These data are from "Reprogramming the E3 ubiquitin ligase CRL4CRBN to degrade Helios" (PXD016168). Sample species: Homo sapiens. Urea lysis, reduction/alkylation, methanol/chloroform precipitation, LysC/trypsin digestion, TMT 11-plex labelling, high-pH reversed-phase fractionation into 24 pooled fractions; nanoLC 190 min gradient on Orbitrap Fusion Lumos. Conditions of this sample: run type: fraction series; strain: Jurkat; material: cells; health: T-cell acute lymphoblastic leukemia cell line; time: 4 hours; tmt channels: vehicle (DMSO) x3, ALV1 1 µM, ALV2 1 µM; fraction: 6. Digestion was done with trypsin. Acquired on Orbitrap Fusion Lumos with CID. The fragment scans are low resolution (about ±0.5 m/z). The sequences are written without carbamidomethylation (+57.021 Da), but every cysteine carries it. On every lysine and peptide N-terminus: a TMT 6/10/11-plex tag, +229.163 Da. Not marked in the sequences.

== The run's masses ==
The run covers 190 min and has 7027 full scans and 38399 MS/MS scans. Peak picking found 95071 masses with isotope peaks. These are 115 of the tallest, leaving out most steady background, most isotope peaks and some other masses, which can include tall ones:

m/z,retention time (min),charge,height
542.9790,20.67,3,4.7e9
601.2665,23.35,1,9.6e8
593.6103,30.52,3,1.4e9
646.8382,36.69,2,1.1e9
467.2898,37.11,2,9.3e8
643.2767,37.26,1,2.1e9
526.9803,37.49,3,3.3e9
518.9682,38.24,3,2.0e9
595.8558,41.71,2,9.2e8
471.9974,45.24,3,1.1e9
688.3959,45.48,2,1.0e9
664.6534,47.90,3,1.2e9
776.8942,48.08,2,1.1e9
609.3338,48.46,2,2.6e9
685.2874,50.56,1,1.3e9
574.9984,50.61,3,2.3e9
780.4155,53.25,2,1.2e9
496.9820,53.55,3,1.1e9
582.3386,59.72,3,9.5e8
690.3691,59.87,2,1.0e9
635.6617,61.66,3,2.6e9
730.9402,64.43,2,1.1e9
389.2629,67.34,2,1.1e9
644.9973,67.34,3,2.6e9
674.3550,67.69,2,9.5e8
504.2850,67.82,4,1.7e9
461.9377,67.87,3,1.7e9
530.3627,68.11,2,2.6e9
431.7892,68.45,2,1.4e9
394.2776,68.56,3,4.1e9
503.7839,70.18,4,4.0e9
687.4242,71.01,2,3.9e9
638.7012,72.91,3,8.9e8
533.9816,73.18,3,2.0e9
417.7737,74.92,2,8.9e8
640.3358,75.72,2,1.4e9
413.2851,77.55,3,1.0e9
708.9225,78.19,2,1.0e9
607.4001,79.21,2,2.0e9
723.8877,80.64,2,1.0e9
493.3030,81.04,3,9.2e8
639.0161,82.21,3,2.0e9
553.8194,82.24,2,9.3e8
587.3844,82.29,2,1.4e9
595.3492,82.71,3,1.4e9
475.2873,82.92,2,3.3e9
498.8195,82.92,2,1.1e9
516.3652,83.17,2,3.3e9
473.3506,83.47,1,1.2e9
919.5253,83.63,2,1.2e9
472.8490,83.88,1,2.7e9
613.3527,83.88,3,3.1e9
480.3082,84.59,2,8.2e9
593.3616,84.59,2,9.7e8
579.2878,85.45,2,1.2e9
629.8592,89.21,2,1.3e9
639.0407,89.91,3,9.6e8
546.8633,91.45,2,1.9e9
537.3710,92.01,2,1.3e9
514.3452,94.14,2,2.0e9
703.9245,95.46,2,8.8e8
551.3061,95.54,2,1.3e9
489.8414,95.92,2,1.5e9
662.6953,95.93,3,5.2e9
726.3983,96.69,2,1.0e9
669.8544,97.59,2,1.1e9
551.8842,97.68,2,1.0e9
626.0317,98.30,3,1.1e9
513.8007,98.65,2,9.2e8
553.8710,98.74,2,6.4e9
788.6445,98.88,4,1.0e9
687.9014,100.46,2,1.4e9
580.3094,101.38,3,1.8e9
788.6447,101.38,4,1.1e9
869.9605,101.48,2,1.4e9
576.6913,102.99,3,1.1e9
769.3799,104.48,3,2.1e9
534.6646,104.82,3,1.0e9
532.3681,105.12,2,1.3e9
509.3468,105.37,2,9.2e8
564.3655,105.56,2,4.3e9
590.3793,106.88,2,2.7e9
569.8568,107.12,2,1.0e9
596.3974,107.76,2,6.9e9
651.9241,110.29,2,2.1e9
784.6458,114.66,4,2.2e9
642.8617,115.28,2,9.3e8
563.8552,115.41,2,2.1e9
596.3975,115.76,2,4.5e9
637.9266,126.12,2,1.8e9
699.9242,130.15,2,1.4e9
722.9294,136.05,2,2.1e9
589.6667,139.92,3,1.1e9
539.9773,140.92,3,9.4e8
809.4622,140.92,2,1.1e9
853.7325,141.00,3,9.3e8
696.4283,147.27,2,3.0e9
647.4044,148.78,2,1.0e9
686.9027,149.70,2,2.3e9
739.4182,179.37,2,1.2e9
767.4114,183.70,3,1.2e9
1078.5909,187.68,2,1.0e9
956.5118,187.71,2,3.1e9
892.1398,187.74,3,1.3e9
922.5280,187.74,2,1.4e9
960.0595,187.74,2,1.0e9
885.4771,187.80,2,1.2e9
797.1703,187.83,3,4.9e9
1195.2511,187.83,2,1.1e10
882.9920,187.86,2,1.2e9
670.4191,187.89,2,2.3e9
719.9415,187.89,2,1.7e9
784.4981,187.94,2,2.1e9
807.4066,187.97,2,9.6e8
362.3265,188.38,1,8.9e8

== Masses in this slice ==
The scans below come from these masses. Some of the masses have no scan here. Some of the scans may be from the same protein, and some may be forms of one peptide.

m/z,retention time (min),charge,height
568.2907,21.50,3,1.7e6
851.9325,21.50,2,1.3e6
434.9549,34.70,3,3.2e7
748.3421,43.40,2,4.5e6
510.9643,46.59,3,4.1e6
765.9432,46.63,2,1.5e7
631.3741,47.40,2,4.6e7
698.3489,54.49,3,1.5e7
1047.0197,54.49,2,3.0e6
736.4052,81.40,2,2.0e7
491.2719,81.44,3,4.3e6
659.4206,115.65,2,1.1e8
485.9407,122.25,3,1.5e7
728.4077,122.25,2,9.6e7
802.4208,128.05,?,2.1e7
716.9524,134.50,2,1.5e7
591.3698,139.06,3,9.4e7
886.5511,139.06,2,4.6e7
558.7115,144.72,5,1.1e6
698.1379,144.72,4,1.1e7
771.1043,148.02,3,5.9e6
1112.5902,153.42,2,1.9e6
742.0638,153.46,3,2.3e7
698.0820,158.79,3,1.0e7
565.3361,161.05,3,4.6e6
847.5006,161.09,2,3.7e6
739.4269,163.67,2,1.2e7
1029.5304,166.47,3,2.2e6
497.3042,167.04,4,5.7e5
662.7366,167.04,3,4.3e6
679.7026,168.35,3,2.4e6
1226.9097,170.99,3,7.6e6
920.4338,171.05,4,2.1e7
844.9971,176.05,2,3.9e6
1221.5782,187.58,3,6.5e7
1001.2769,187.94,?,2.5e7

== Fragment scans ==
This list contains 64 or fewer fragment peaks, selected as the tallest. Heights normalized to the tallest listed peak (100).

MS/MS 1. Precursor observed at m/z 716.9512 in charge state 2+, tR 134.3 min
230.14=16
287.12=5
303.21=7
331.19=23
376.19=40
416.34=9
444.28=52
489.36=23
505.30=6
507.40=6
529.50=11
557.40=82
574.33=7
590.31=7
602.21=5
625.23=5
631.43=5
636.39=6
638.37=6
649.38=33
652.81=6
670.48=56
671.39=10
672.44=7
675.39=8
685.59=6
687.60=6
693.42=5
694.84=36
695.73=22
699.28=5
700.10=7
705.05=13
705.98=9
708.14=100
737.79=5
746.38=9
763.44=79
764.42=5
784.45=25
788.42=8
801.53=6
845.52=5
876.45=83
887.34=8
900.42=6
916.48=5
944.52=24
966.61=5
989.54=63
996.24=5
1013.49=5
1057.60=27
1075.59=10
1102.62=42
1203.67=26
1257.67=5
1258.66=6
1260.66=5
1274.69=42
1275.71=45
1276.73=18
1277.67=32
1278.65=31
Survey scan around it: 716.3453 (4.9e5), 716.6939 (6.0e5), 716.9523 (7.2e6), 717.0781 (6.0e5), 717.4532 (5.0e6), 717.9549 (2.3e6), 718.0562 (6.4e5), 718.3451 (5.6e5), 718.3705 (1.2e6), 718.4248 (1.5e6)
Sequence: TLLLNCLK (confidence 99%)
Protein: Erythroid differentiation-related factor 1 (EDRF1, Q3B7T1)
Assigned peaks:
708.14  parent-H2O^2
876.45  y5
557.40  b3
763.44  y4
989.54  y6
670.48  b4
444.28  b2
1102.62  y7
376.19  y1
649.38  y3
1057.60  b7
784.45  b5
944.52  b6
489.36  y2
331.19  b1
529.50  a3
671.39  b4 13C
416.34  a2
746.38  y4-NH3
303.21  a1
631.43  y3-H2O
764.42  y4 13C
916.48  a6

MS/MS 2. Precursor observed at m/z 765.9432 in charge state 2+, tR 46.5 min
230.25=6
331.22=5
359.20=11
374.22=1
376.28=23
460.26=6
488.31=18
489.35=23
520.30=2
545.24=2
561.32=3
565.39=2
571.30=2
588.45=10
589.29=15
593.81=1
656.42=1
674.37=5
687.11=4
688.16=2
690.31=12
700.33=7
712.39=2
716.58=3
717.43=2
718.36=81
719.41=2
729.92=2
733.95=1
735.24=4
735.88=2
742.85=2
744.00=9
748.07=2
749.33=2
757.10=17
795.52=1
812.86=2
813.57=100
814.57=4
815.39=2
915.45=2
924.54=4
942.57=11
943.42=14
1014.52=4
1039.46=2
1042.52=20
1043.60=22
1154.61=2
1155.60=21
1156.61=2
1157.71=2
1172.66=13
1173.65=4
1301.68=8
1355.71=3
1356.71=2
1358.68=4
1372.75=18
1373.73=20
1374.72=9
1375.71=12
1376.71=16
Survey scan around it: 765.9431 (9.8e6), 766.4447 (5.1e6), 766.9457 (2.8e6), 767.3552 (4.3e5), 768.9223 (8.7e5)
Sequence: EETEPQVLK (confidence 99%)
Protein: tRNA (guanine(6)-N(2))-methyltransferase THUMP3 (THUMPD3, Q9BV44)
Assigned peaks:
813.57  y5
718.36  b4
376.28  y1
489.35  y2
1043.60  y7
1155.60  b8
1042.52  b7
488.31  b2
757.10  parent-H2O^2
589.29  b3
943.42  b6
1172.66  y8
690.31  a4
359.20  b1
942.57  y6
588.45  y3
700.33  b4-H2O
460.26  a2
331.22  a1
924.54  y6-H2O
814.57  y5 13C
1014.52  a7
1173.65  y8 13C
716.58  y4
561.32  a3
1154.61  y8-H2O
915.45  a6
719.41  b4 13C
571.30  b3-H2O
815.39  b5
1156.61  b8 13C

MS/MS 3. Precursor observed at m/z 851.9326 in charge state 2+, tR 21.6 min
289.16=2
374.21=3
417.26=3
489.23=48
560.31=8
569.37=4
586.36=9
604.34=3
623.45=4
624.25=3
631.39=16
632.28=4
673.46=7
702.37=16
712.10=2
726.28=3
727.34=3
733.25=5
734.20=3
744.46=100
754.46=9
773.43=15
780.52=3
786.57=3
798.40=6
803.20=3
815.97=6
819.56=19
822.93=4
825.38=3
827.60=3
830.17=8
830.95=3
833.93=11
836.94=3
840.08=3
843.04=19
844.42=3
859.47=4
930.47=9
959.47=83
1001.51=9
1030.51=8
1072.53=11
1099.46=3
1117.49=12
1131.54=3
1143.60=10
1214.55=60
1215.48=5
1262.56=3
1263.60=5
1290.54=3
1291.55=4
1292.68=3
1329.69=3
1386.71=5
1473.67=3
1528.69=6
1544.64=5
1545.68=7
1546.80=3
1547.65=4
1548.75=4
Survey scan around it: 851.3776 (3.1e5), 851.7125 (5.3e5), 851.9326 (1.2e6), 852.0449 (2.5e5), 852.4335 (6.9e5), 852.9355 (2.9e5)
Sequence: SGDAAAAADASPSLNR (confidence 99%)
Protein: Erythroid differentiation-related factor 1 (EDRF1, Q3B7T1)
Assigned peaks:
744.46  y7
959.47  b9
1214.55  y13 or b12
489.23  b3 or y4
843.04  parent-H2O^2
702.37  b6
631.39  b5
773.43  b7
1117.49  b11
1072.53  y11
1143.60  y12
586.36  y5
1001.51  y10
930.47  y9
1030.51  b10
560.31  b4
673.46  y6
1528.69  b15
569.37  y5-NH3
632.28  b5 13C
859.47  y8
1099.46  b11-H2O
844.42  b8
727.34  y7-NH3
374.21  b2
1329.69  y14

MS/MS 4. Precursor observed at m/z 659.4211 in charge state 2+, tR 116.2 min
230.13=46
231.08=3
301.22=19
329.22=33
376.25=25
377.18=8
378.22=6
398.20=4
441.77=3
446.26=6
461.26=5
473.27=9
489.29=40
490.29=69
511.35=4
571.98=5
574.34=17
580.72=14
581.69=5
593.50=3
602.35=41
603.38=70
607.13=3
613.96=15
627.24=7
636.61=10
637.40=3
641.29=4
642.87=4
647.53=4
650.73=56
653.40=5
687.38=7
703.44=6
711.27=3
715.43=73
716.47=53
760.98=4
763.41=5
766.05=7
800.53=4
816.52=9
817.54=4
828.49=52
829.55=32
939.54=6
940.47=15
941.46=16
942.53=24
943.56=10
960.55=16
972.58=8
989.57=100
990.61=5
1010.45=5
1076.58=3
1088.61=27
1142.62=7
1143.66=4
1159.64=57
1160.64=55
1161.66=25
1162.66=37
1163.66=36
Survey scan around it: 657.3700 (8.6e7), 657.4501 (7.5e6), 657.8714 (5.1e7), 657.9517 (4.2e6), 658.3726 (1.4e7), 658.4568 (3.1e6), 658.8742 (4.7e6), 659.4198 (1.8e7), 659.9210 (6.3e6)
Sequence: VCLLINK (confidence 90%)
Protein: Condensin complex subunit 3 (NCAPG, Q9BPX3) (or a close relative)
Assigned peaks:
989.57  y6
715.43  b4
603.38  y3
490.29  y2
650.73  parent-H2O^2
716.47  y4
828.49  b5
602.35  b3
489.29  b2
329.22  b1
829.55  y5
376.25  y1
942.53  b6
301.22  a1
574.34  a3
943.56  b6 13C
473.27  y2-NH3
377.18  y1 13C
972.58  y6-NH3
687.38  a4
990.61  y6 13C
461.26  a2
800.53  a5

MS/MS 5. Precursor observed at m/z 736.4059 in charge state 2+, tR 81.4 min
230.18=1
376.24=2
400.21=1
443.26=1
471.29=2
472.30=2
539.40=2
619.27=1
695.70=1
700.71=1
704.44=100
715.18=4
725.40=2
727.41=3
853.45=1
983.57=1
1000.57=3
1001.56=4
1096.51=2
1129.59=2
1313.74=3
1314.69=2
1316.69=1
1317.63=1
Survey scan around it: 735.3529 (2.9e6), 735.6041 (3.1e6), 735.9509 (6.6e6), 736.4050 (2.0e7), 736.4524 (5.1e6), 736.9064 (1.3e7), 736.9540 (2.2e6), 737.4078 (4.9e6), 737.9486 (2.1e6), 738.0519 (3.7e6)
Sequence: ELM(ox)QWYK (confidence 90%)
Protein: Serine/threonine-protein phosphatase 5 (PPP5C, P53041)
Assigned peaks:
727.41  parent-H2O^2
1000.57  y5
472.30  b2
376.24  y1
539.40  y2
725.40  y3
619.27  b3

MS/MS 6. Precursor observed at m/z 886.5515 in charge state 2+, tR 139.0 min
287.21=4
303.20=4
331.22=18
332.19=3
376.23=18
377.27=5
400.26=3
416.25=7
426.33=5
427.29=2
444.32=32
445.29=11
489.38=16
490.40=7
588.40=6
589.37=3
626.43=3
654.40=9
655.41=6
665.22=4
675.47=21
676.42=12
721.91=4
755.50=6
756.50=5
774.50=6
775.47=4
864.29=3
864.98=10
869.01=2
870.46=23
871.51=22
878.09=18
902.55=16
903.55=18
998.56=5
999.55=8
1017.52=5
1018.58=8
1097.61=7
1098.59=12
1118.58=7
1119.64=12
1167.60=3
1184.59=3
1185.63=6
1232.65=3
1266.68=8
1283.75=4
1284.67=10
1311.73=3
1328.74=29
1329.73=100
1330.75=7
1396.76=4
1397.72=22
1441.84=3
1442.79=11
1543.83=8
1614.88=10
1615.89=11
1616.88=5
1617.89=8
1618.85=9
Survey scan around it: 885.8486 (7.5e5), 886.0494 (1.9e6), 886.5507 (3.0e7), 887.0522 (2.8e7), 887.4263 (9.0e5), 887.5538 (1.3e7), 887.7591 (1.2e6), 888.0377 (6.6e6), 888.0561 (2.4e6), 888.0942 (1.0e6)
Sequence: TLPLTDQVSVIK (confidence 99%)
Protein: Splicing factor 3A subunit 1 (SF3A1, Q15459)
Assigned peaks:
444.32  b2
1328.74  y10
870.46  b6
675.47  y4
376.23  y1
331.22  b1
902.55  y6
489.38  y2
676.42  y4 13C
445.29  b2 13C
654.40  b4
1266.68  b10-NH3
999.55  y7-H2O
416.25  a2
1097.61  b8
490.40  y2 13C
1118.58  y8
588.40  y3
774.50  y5
755.50  b5
426.33  b2-H2O
1017.52  y7
377.27  y1 13C
998.56  b7
303.20  a1
1396.76  b11
1283.75  b10
1311.73  y10-NH3
1441.84  y11
1167.60  b9-NH3
626.43  a4
1184.59  b9

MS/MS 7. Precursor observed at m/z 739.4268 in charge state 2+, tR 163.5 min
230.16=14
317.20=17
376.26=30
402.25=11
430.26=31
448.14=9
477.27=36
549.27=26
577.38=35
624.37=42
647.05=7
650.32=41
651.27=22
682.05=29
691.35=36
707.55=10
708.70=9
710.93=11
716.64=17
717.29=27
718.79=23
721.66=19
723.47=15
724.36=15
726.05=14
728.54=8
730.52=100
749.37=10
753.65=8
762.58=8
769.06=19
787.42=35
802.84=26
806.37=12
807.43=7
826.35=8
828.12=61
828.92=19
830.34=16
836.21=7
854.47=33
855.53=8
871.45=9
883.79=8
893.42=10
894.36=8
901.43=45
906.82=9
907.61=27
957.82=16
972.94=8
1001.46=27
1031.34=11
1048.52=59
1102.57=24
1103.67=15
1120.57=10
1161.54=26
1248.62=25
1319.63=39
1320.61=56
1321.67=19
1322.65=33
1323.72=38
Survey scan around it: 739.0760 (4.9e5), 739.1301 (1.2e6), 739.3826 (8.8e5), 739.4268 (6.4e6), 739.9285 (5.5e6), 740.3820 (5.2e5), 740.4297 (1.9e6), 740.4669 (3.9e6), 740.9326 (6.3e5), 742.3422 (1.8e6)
Sequence: SLFNYFTK (confidence 99%)
Protein: Splicing factor 3A subunit 1 (SF3A1, Q15459)
Assigned peaks:
730.52  parent-H2O^2
1048.52  y6
901.43  y5
624.37  y3
691.35  b4
477.27  y2
577.38  b3
787.42  y4
854.47  b5
430.26  b2
376.26  y1
1001.46  b6
549.27  a3
1161.54  y7
1102.57  b7
317.20  b1
1103.67  b7 13C
402.25  a2
855.53  b5 13C
826.35  a5

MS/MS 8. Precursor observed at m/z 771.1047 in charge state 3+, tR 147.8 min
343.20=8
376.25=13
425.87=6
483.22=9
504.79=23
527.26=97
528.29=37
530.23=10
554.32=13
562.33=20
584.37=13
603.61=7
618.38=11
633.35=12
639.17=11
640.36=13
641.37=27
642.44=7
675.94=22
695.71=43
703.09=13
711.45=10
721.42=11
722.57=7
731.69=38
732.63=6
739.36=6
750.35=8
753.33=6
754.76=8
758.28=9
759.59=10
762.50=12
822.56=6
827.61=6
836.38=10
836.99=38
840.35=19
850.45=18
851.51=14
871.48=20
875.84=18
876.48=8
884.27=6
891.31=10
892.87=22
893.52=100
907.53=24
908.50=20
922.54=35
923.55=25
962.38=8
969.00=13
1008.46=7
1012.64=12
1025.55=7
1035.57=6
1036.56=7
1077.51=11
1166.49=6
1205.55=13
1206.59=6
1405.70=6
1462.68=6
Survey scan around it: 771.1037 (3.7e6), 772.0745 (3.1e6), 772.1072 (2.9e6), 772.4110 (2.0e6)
Sequence: LQIGPPSPGEAQGPLLPSPAR (confidence 99%)
Protein: Nck-associated protein 5-like (NCKAP5L, Q9HCH0)
Assigned peaks:
527.26  y5
695.71  y14^2
731.69  b13^2
528.29  y5 13C
922.54  b7
641.37  b4
923.55  b7 13C
907.53  y9
892.87  b16^2
850.45  y8
1205.55  b10
584.37  b3
703.09  b12^2
640.36  y6
618.38  y12^2
639.17  b11^2
721.42  b5-NH3
836.38  b15^2 or y17^2
603.61  b10^2
722.57  b5-NH3 13C
642.44  b4 13C
425.87  y8^2
1035.57  y10
753.33  y7
1206.59  b10 13C
739.36  y15^2

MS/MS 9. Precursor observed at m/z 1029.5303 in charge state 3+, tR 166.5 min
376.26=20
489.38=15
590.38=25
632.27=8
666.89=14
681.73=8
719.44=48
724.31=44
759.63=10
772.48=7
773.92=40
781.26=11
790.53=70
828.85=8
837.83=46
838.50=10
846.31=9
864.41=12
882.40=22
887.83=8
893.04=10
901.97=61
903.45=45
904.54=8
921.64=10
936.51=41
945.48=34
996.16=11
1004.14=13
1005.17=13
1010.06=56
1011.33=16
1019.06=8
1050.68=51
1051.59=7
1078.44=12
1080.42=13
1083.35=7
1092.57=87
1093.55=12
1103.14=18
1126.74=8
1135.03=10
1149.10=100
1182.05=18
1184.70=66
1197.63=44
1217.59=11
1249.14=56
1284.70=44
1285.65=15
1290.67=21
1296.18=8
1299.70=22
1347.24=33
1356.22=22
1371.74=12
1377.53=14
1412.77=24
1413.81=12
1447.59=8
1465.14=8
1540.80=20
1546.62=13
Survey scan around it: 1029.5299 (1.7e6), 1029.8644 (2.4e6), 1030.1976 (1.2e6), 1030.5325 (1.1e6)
Sequence: DVYSSTPTHDDVQQSFFLAETLK (confidence 99%)
Protein: Mannosyl-oligosaccharide 1,2-alpha-mannosidase IB (MAN1A2, O60476)
Assigned peaks:
1149.10  b18^2
1092.57  b17^2
790.53  y5
1184.70  b19^2
901.97  b14^2
1249.14  b20^2
1010.06  b16-H2O^2
1050.68  y7
719.44  y4
837.83  b13^2
903.45  y6
1284.70  y9
724.31  b11^2
1197.63  y8
936.51  b15-H2O^2
773.92  b12^2
945.48  b15^2
1347.24  b22-H2O^2
590.38  y3
1412.77  y10
1299.70  b21^2
882.40  b6
1356.22  b22^2
1290.67  b21-H2O^2
1540.80  y11
376.26  y1
1103.14  y17^2
1285.65  y9 13C
489.38  y2
666.89  b10^2
1004.14  y15^2
1546.62  b12
1080.42  b8
864.41  b6-H2O
1371.74  y22^2
1413.81  y10 13C
1217.59  b9
781.26  b5
893.04  b14-H2O^2
828.85  b13-H2O^2
1447.59  b11
904.54  y6 13C
1019.06  b16^2
772.48  y5-H2O
1083.35  b17-H2O^2
1051.59  y7 13C

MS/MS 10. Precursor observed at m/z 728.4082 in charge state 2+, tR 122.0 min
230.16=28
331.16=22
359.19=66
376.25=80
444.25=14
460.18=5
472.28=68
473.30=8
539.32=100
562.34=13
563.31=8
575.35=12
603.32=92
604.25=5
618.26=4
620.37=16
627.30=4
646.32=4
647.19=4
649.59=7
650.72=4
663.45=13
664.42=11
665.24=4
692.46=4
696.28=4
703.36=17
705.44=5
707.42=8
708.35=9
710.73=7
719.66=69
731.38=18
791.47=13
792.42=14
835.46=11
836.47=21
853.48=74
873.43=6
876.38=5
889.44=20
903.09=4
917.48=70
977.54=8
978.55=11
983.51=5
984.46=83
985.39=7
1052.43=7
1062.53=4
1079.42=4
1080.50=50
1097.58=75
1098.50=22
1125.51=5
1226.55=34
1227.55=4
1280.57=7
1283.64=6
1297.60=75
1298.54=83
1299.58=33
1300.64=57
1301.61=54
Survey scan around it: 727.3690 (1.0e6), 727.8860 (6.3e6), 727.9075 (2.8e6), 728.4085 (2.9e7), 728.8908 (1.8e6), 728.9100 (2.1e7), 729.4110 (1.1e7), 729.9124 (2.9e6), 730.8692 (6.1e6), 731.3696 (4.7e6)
Relative to scan 5, this peptide measures about 16.00 Da lighter. The peaks in common include that scan's b2, y1 and y2. Shifted by that mass: scan 5's b3 to 603.32, y5 to 984.46.
Sequence: ELMQWYK (confidence 99%)
Protein: Serine/threonine-protein phosphatase 5 (PPP5C, P53041)
Assigned peaks:
539.32  y2
603.32  b3
984.46  y5
376.25  y1
1097.58  y6
853.48  y4
917.48  b5
719.66  parent-H2O^2
472.28  b2
359.19  b1
1080.50  b6
331.16  a1
1098.50  y6 13C
836.47  y4-NH3
889.44  a5
731.38  b4
703.36  a4
444.25  a2
575.35  a3
835.46  y4-H2O
708.35  y3-NH3
473.30  b2 13C
707.42  y3-H2O
1052.43  a6
985.39  y5 13C
604.25  b3 13C
1062.53  b6-H2O

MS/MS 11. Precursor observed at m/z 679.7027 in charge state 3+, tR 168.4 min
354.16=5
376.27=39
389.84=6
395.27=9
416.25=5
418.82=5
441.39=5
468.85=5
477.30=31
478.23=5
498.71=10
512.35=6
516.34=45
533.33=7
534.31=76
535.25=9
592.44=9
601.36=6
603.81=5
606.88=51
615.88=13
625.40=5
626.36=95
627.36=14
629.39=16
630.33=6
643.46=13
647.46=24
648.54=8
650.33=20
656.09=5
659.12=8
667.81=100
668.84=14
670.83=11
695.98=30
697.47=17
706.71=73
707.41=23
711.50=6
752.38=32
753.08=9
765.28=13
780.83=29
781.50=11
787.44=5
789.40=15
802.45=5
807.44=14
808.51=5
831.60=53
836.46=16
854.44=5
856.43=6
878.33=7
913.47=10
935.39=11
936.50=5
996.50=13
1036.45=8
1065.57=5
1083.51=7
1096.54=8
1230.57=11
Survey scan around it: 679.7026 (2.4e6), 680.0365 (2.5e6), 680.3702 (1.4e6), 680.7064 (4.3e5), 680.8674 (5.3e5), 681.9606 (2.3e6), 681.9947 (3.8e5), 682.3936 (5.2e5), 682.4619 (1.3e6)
Sequence: ADPIPICSFCLGTK (confidence 99%)
Protein: Histone acetyltransferase KAT6B (KAT6B, Q8WYB5)
Assigned peaks:
626.36  b4
534.31  y3
706.71  y10^2
831.60  b13^2
606.88  b9-H2O^2
516.34  y3-H2O
376.27  y1
752.38  b11^2
477.30  y2
695.98  b10^2
780.83  b12^2
647.46  y4
697.47  y10-H2O^2
629.39  y4-H2O
836.46  b6
789.40  y5-H2O
627.36  b4 13C
807.44  y5
996.50  b7
615.88  b9^2
1230.57  b9
498.71  b7^2
535.25  y3 13C
592.44  y8-H2O^2
648.54  y4 13C
533.33  b8-H2O^2
1083.51  b8
512.35  y7-H2O^2
601.36  y8^2
630.33  y4-H2O 13C
416.25  b2
802.45  y12-H2O^2
1065.57  b8-H2O
478.23  y2 13C

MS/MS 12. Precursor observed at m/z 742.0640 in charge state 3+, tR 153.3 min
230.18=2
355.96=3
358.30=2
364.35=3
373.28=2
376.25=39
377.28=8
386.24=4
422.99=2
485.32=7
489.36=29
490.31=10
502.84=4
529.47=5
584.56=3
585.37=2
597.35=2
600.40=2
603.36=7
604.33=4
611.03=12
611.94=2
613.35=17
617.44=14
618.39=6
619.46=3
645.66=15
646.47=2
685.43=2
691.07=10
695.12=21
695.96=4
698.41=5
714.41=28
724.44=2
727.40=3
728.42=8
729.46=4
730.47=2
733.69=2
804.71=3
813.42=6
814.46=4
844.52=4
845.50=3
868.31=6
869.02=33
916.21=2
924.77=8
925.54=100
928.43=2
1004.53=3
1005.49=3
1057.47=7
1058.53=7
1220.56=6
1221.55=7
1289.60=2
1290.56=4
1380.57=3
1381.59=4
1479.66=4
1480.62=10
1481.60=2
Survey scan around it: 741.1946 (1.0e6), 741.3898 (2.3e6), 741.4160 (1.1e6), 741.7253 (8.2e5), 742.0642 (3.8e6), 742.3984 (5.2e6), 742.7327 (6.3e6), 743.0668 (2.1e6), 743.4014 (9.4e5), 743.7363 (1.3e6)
Sequence: MIEPIDEYCVQQLK (confidence 99%)
Protein: Heat shock protein HSP 90-alpha (HSP90AA1, P07900)
Assigned peaks:
376.25  y1
489.36  y2
617.44  y3
611.03  b8^2
691.07  b9^2
490.31  y2 13C
728.42  y4-NH3
377.28  y1 13C
1057.47  b7
603.36  b3
618.39  y3 13C
1220.56  b8
813.42  b5
868.31  b12^2
529.47  b7^2
729.46  y4-NH3 13C
844.52  y5
502.84  y6^2
1479.66  b10
727.40  y4-H2O
1380.57  b9
1004.53  y6
928.43  b6
373.28  y4^2
600.40  y3-NH3

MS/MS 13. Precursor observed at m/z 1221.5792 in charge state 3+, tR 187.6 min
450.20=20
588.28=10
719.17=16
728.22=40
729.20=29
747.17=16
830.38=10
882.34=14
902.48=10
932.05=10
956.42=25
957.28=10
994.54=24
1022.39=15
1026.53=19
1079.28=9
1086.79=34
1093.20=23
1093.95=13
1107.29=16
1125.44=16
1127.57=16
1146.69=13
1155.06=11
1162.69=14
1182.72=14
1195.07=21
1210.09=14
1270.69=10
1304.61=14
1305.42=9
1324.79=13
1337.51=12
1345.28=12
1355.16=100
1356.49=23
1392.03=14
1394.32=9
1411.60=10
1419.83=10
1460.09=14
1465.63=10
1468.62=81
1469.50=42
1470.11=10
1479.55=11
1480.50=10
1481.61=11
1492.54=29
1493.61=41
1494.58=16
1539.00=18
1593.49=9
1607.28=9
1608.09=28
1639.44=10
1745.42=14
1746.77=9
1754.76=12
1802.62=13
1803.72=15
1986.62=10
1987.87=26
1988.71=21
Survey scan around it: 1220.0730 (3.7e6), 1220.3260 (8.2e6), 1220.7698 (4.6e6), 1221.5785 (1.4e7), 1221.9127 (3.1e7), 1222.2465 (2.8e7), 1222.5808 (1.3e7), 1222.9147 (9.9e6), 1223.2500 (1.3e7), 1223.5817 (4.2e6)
Sequence: SAAEMYGSVTEHPSPSPLLSSSFDLDYDFQR (confidence 90%)
Protein: Heterogeneous nuclear ribonucleoproteins C1/C2 (HNRNPC, P07910)
Assigned peaks:
1468.62  b26^2
728.22  y5
1086.79  y29-H2O^3 or y29-NH3^3
1492.54  b12
956.42  y7
450.20  y3
1026.53  b8
1125.44  b9
719.17  b5
1803.72  y15 13C
882.34  b6
1210.09  y21-H2O^2
1802.62  y15
1345.28  b24-H2O^2
1337.51  b11-H2O
1479.55  y12
1480.50  y12 13C
588.28  b4
957.28  y7 13C
1607.28  b28^2

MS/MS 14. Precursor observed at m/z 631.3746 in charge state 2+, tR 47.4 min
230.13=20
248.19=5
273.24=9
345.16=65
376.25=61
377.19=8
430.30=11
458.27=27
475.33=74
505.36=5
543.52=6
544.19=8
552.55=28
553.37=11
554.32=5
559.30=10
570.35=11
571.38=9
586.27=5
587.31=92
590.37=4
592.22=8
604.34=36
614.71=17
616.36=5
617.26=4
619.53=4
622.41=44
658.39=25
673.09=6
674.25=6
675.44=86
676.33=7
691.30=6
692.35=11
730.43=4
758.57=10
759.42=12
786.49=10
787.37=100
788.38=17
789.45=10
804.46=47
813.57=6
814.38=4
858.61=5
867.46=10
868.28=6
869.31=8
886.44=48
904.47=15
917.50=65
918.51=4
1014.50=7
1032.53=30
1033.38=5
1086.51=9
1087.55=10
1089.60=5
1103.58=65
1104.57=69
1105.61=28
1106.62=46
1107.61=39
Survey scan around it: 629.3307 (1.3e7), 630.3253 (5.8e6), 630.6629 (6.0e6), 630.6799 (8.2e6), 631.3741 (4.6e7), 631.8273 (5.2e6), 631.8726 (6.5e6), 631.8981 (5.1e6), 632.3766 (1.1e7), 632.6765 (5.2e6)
Sequence: DLEAEVK (confidence 99%)
Protein: R3H domain-containing protein 1 (R3HDM1, Q15032)
Assigned peaks:
787.37  b5
587.31  b3
675.44  y4
475.33  y2
345.16  b1
917.50  y6
376.25  y1
886.44  b6
804.46  y5
622.41  parent-H2O^2
604.34  y3
458.27  b2
658.39  b4 or y4-NH3
788.38  b5 13C
759.42  a5
430.30  a2
786.49  y5-H2O
559.30  a3
377.19  y1 13C
676.33  y4 13C
586.27  y3-H2O
918.51  y6 13C

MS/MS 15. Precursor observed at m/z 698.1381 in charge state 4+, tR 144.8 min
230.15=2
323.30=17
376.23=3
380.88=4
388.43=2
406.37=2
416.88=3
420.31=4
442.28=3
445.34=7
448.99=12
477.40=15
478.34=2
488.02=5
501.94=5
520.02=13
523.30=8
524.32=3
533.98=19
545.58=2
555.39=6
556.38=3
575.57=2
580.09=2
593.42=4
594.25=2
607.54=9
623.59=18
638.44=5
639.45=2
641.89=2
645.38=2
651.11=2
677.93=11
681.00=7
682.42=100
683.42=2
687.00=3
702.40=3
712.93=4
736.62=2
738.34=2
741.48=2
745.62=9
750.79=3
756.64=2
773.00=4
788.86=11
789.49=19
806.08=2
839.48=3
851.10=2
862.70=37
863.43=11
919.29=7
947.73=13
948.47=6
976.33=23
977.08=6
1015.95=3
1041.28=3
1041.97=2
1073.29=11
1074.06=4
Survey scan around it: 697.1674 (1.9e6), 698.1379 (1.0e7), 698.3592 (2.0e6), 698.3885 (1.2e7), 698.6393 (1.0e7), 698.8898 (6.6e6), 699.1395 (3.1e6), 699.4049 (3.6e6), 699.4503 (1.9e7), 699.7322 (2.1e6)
Sequence: VLIM(ox)HGGLFSEDGVTLDDIRK (confidence 99%)
Protein: Serine/threonine-protein phosphatase 5 (PPP5C, P53041)
Assigned peaks:
862.70  y13^2
976.33  y16^2
533.98  b8^2
623.59  y9^2
323.30  y3^2
477.40  b7^2
947.73  y15^2
448.99  b6^2
788.86  y12^2
1073.29  b18^2
607.54  b9^2
745.62  y11^2
681.00  y10^2
555.39  b3
773.00  b12^2
376.23  y1
442.28  b2
702.40  b4
839.48  b5
556.38  b3 13C
851.10  b14^2
645.38  y3

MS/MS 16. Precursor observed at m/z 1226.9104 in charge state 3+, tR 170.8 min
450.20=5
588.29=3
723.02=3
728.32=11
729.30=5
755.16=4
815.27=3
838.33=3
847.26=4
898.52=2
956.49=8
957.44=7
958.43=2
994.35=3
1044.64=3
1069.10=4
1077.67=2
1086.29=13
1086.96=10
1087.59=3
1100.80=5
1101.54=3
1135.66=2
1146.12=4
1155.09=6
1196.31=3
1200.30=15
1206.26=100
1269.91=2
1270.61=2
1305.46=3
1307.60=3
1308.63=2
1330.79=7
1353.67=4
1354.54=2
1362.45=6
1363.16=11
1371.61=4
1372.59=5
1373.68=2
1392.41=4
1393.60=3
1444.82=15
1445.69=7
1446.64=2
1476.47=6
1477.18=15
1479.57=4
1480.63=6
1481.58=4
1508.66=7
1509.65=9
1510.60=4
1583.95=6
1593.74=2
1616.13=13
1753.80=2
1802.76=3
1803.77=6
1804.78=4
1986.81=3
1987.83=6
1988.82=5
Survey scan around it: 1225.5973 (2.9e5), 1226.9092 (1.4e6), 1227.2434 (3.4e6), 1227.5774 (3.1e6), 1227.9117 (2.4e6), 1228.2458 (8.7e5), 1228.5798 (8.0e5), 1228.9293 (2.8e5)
Against scan 13, the neutral mass is about 15.99 Da heavier. The peaks in common include scan 13's b4, y3, y5, y7, y12 and y15. Shifted by that mass, divided by the ion's charge: scan 13's b6 to 898.52, b12 to 1508.66, b26^2 to 1476.47.
Sequence: SAAEM(ox)YGSVTEHPSPSPLLSSSFDLDYDFQR (confidence 90%)
Protein: Heterogeneous nuclear ribonucleoproteins C1/C2 (HNRNPC, P07910)
Assigned peaks:
1086.29  y19^2
728.32  y5
956.49  y7
1508.66  b12
1476.47  b26^2
1480.63  a12
450.20  y3
729.30  y5 13C
1100.80  b19^2
1479.57  y12
1371.61  b11
1392.41  y11
1305.46  y10
1986.81  y17
588.29  b4
1802.76  y15
1393.60  y11 13C
1269.91  y22^2
898.52  b6

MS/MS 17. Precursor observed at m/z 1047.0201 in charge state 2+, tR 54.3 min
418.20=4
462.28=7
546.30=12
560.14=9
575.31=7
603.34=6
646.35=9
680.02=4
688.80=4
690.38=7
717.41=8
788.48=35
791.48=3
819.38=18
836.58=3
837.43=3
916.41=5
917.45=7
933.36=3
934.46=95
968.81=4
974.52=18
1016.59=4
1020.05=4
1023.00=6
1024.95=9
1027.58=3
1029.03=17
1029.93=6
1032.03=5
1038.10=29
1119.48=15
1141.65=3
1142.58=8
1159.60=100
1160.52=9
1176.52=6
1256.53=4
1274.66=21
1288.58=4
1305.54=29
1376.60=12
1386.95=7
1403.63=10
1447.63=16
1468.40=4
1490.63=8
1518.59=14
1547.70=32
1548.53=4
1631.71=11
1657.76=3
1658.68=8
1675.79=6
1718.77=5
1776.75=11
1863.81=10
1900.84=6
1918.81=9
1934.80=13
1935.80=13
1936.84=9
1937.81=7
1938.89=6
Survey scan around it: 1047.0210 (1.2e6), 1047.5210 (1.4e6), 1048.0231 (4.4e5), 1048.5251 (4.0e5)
Sequence: STQGSEDNAGEAAALSSLR (confidence 99%)
Protein: Codanin-1 (CDAN1, Q8IWY9)
Assigned peaks:
1159.60  y12
934.46  b7
788.48  y8
1547.70  y16
1038.10  parent-H2O^2
1305.54  b11
1274.66  y13
974.52  y10
819.38  b6
1447.63  b13
1119.48  b9
1518.59  b14
546.30  b3
1376.60  b12
1631.71  b15
1776.75  y18
1403.63  y14
1918.81  b18
646.35  y6
1160.52  y12 13C
717.41  y7
1142.58  y12-NH3
1490.63  y15
1658.68  y17-NH3
690.38  b5
462.28  y4
1176.52  b10
1675.79  y17
603.34  b4
1900.84  b18-H2O
916.41  b7-H2O
1718.77  b16
418.20  b2
1548.53  y16 13C
1288.58  b11-NH3
1256.53  y13-H2O
1027.58  y11-H2O
1657.76  y17-H2O
1141.65  y12-H2O
791.48  a6

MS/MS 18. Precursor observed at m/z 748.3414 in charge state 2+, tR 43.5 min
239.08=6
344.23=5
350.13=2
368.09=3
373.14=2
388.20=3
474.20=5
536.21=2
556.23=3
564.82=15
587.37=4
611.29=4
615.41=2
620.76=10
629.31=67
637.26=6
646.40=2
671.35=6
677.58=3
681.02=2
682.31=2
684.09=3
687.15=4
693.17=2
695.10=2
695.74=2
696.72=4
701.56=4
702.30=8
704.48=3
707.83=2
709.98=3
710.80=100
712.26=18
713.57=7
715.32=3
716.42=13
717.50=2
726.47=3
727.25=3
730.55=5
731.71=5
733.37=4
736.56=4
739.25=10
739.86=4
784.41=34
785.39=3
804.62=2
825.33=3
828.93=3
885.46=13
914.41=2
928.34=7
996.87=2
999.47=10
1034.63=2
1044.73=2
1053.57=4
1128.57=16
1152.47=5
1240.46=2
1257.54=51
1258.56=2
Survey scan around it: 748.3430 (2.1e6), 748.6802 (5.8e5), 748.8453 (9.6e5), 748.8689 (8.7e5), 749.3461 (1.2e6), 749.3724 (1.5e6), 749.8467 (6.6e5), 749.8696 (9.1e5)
Sequence: NPDDITNEEYG (confidence 99%)
Protein: Heat shock protein HSP 90-alpha (HSP90AA1, P07900) (or a close relative)
Assigned peaks:
1257.54  b9
784.41  b5
712.26  y6
1128.57  b8
885.46  b6
739.25  parent-H2O^2
999.47  b7
239.08  y2
671.35  b4
1152.47  y10
344.23  b1
611.29  y5
368.09  y3
556.23  b3
825.33  y7
785.39  b5 13C
1258.56  b9 13C
350.13  y3-H2O

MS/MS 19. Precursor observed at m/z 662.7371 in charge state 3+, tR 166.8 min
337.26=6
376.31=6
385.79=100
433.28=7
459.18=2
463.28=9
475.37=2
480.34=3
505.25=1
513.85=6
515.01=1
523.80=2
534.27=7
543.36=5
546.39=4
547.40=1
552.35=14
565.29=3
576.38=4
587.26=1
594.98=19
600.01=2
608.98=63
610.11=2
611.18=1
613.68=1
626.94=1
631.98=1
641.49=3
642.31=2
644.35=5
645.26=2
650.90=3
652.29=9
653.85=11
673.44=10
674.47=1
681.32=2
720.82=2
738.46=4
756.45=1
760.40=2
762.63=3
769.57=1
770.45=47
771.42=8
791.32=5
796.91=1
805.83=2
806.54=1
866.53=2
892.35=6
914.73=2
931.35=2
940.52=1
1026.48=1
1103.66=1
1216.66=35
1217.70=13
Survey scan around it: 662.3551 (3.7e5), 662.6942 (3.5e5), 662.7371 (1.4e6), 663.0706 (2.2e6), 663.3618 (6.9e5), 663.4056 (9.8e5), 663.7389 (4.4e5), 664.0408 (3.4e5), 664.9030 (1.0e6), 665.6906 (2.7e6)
Sequence: HVWPPLSGLPPLSK (confidence 99%)
Protein: Tubulin delta chain (TUBD1, Q9UJT1)
Assigned peaks:
385.79  y5^2
608.98  b9^2
770.45  y5
1216.66  b9
552.35  b8^2
1217.70  b9 13C
673.44  y4
652.29  b3
463.28  y2
771.42  y5 13C
376.31  y1
337.26  y4^2
543.36  b8-H2O^2
576.38  y3
762.63  b12^2
480.34  b6^2
600.01  b9-H2O^2
805.83  b13^2
674.47  y4 13C

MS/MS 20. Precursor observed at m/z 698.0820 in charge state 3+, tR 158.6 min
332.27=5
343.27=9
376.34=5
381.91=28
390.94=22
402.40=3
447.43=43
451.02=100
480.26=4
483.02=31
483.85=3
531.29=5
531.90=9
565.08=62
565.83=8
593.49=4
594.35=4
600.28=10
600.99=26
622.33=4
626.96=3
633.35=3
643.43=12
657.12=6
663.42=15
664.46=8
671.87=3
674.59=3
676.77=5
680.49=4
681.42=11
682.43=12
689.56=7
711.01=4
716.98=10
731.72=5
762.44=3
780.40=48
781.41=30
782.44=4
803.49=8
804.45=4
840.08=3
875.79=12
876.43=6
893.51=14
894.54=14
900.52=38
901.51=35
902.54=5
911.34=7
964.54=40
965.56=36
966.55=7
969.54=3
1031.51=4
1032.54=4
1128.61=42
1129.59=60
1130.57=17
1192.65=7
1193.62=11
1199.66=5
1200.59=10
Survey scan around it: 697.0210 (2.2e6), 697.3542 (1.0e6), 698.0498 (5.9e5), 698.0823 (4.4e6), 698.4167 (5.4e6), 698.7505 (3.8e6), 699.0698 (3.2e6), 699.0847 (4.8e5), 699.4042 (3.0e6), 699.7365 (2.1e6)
Sequence: LPPGSVIAPMPPIIHAPR (confidence 99%)
Protein: Splicing factor 3A subunit 1 (SF3A1, Q15459)
Assigned peaks:
451.02  y8^2
565.08  y10^2
780.40  b6
447.43  b7^2
1128.61  y10
964.54  b8
900.52  y8
781.41  b6 13C
390.94  b6^2
663.42  b5-H2O
893.51  b7
875.79  y17^2 or b15^2
681.42  b5
600.28  y11^2
343.27  b1 or y3
803.49  y7
664.46  b5-H2O 13C
1192.65  b10
1199.66  y11
531.29  b9^2
804.45  y7 13C
480.26  y4
594.35  b4
1031.51  y9
762.44  b6-H2O
402.40  y7^2

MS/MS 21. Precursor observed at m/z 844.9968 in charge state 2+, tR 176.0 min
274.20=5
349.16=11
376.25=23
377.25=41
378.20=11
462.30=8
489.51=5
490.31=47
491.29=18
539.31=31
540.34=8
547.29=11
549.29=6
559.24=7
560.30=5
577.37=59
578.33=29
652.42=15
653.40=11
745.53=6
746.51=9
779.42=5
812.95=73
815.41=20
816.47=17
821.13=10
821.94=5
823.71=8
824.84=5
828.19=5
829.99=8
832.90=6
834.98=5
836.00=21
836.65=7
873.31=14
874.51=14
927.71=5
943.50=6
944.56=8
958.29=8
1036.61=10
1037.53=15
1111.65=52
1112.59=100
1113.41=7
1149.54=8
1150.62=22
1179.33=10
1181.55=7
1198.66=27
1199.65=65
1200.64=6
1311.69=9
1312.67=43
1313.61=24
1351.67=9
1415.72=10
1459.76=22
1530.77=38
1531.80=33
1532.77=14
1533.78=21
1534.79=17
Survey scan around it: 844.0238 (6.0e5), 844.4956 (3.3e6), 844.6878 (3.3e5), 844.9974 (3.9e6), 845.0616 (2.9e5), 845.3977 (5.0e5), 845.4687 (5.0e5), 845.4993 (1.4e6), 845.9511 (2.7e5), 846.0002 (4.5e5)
Sequence: FLSPAQYLYK picked at isotope +1 (confidence 99%)
Protein: Nuclear protein MDM1 (MDM1, Q8TC05)
Assigned peaks:
577.37  b3
1111.65  y7
490.31  b2
1312.67  b9
377.25  b1
539.31  y2
578.33  b3 13C
1198.66  y8
1313.61  b9 13C
376.25  y1
815.41  y4
491.29  b2 13C
652.42  y3
378.20  b1 13C
349.16  a1
1036.61  b7
1311.69  y9
462.30  a2
1149.54  b8
540.34  y2 13C
1181.55  y8-NH3
559.24  b3-H2O
745.53  b5
549.29  a3
943.50  y5

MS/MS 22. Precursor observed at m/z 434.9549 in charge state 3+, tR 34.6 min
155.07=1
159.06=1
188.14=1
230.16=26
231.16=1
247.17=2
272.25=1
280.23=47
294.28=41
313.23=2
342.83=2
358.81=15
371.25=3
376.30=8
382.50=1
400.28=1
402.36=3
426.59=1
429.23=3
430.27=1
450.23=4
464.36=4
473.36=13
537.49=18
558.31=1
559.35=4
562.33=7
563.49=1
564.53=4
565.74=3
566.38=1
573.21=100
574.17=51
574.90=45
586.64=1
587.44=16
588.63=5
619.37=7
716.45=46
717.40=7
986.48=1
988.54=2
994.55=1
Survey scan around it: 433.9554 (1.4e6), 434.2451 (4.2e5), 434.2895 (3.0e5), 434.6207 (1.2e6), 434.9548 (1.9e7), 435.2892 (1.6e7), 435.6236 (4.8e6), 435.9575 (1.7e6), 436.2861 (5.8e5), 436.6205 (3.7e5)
Sequence: no reliable match

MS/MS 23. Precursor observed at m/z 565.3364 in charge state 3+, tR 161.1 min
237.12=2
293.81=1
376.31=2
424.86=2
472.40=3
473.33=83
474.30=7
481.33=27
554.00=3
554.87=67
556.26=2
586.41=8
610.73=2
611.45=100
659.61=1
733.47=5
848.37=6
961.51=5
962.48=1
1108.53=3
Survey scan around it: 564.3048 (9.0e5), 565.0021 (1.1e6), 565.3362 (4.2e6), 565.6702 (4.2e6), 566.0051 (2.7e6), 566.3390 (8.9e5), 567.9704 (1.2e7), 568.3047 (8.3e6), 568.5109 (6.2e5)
Sequence: SYAPAEIFLPK (confidence 99%)
Protein: Single-strand DNA endonuclease ASTE1 (ASTE1, Q2TB18)
Assigned peaks:
611.45  b9^2
473.33  y2
554.87  b8^2
481.33  b7^2
586.41  y3
474.30  y2 13C
848.37  b6
733.47  y4
961.51  b7
1108.53  b8
472.40  b7-H2O^2
424.86  b6^2
376.31  y1
962.48  b7 13C

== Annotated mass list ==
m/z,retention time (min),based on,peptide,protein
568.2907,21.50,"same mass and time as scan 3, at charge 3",SGDAAAAADASPSLNR,EDRF1
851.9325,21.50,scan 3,SGDAAAAADASPSLNR,EDRF1
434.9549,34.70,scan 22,unlabelled,-
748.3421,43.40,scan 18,NPDDITNEEYG,HSP90AA1 (or a close relative)
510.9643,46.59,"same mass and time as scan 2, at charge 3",EETEPQVLK,THUMPD3
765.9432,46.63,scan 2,EETEPQVLK,THUMPD3
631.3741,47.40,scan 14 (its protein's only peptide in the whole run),DLEAEVK,R3HDM1 (rests on one peptide)
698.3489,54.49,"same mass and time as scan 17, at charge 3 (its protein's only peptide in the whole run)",STQGSEDNAGEAAALSSLR,CDAN1 (rests on one peptide)
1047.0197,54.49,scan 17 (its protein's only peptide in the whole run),STQGSEDNAGEAAALSSLR,CDAN1 (rests on one peptide)
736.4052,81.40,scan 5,ELM(ox)QWYK,PPP5C
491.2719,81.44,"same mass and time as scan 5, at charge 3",ELM(ox)QWYK,PPP5C
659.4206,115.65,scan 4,VCLLINK,NCAPG (or a close relative)
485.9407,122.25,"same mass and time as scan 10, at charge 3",ELMQWYK,PPP5C
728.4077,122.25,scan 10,ELMQWYK,PPP5C
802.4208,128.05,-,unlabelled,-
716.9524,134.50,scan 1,TLLLNCLK,EDRF1
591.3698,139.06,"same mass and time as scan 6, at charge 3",TLPLTDQVSVIK,SF3A1
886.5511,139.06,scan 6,TLPLTDQVSVIK,SF3A1
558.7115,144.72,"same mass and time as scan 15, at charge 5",VLIM(ox)HGGLFSEDGVTLDDIRK,PPP5C
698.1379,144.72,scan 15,VLIM(ox)HGGLFSEDGVTLDDIRK,PPP5C
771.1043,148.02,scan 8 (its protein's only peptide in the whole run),LQIGPPSPGEAQGPLLPSPAR,NCKAP5L (rests on one peptide)
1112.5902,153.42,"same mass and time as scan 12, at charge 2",MIEPIDEYCVQQLK,HSP90AA1
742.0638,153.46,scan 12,MIEPIDEYCVQQLK,HSP90AA1
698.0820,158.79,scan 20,LPPGSVIAPMPPIIHAPR,SF3A1
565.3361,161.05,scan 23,SYAPAEIFLPK,ASTE1
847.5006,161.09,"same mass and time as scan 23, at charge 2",SYAPAEIFLPK,ASTE1
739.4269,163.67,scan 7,SLFNYFTK,SF3A1
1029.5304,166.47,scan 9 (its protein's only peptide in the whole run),DVYSSTPTHDDVQQSFFLAETLK,MAN1A2 (rests on one peptide)
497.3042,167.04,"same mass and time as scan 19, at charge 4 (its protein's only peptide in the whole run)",HVWPPLSGLPPLSK,TUBD1 (rests on one peptide)
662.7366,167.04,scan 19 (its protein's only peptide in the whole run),HVWPPLSGLPPLSK,TUBD1 (rests on one peptide)
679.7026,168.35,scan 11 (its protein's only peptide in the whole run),ADPIPICSFCLGTK,KAT6B (rests on one peptide)
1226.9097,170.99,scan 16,SAAEM(ox)YGSVTEHPSPSPLLSSSFDLDYDFQR,HNRNPC
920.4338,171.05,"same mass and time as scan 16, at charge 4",SAAEM(ox)YGSVTEHPSPSPLLSSSFDLDYDFQR,HNRNPC
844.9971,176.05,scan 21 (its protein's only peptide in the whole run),FLSPAQYLYK picked at isotope +1,MDM1 (rests on one peptide)
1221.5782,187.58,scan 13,SAAEMYGSVTEHPSPSPLLSSSFDLDYDFQR,HNRNPC
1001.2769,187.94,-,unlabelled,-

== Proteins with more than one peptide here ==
- Scans 1 and 3: 2 peptides of Erythroid differentiation-related factor 1 (EDRF1, Q3B7T1). These scans cover residues 483-490 and 1134-1149 of its 1238 residues.
- Scans 5, 10 and 15: 2 peptides of Serine/threonine-protein phosphatase 5 (PPP5C, P53041). These scans cover residues 193-199 and 348-368 of its 499 residues.
- Scans 6, 7 and 20: 3 peptides of Splicing factor 3A subunit 1 (SF3A1, Q15459). These scans cover residues 203-210, 608-625 and 730-741 of its 793 residues.
- Scans 12 and 18: 2 peptides of Heat shock protein HSP 90-alpha (HSP90AA1, P07900). These scans cover residues 300-310 and 521-534 of its 732 residues. 1 of the peptides could also come from a close relative.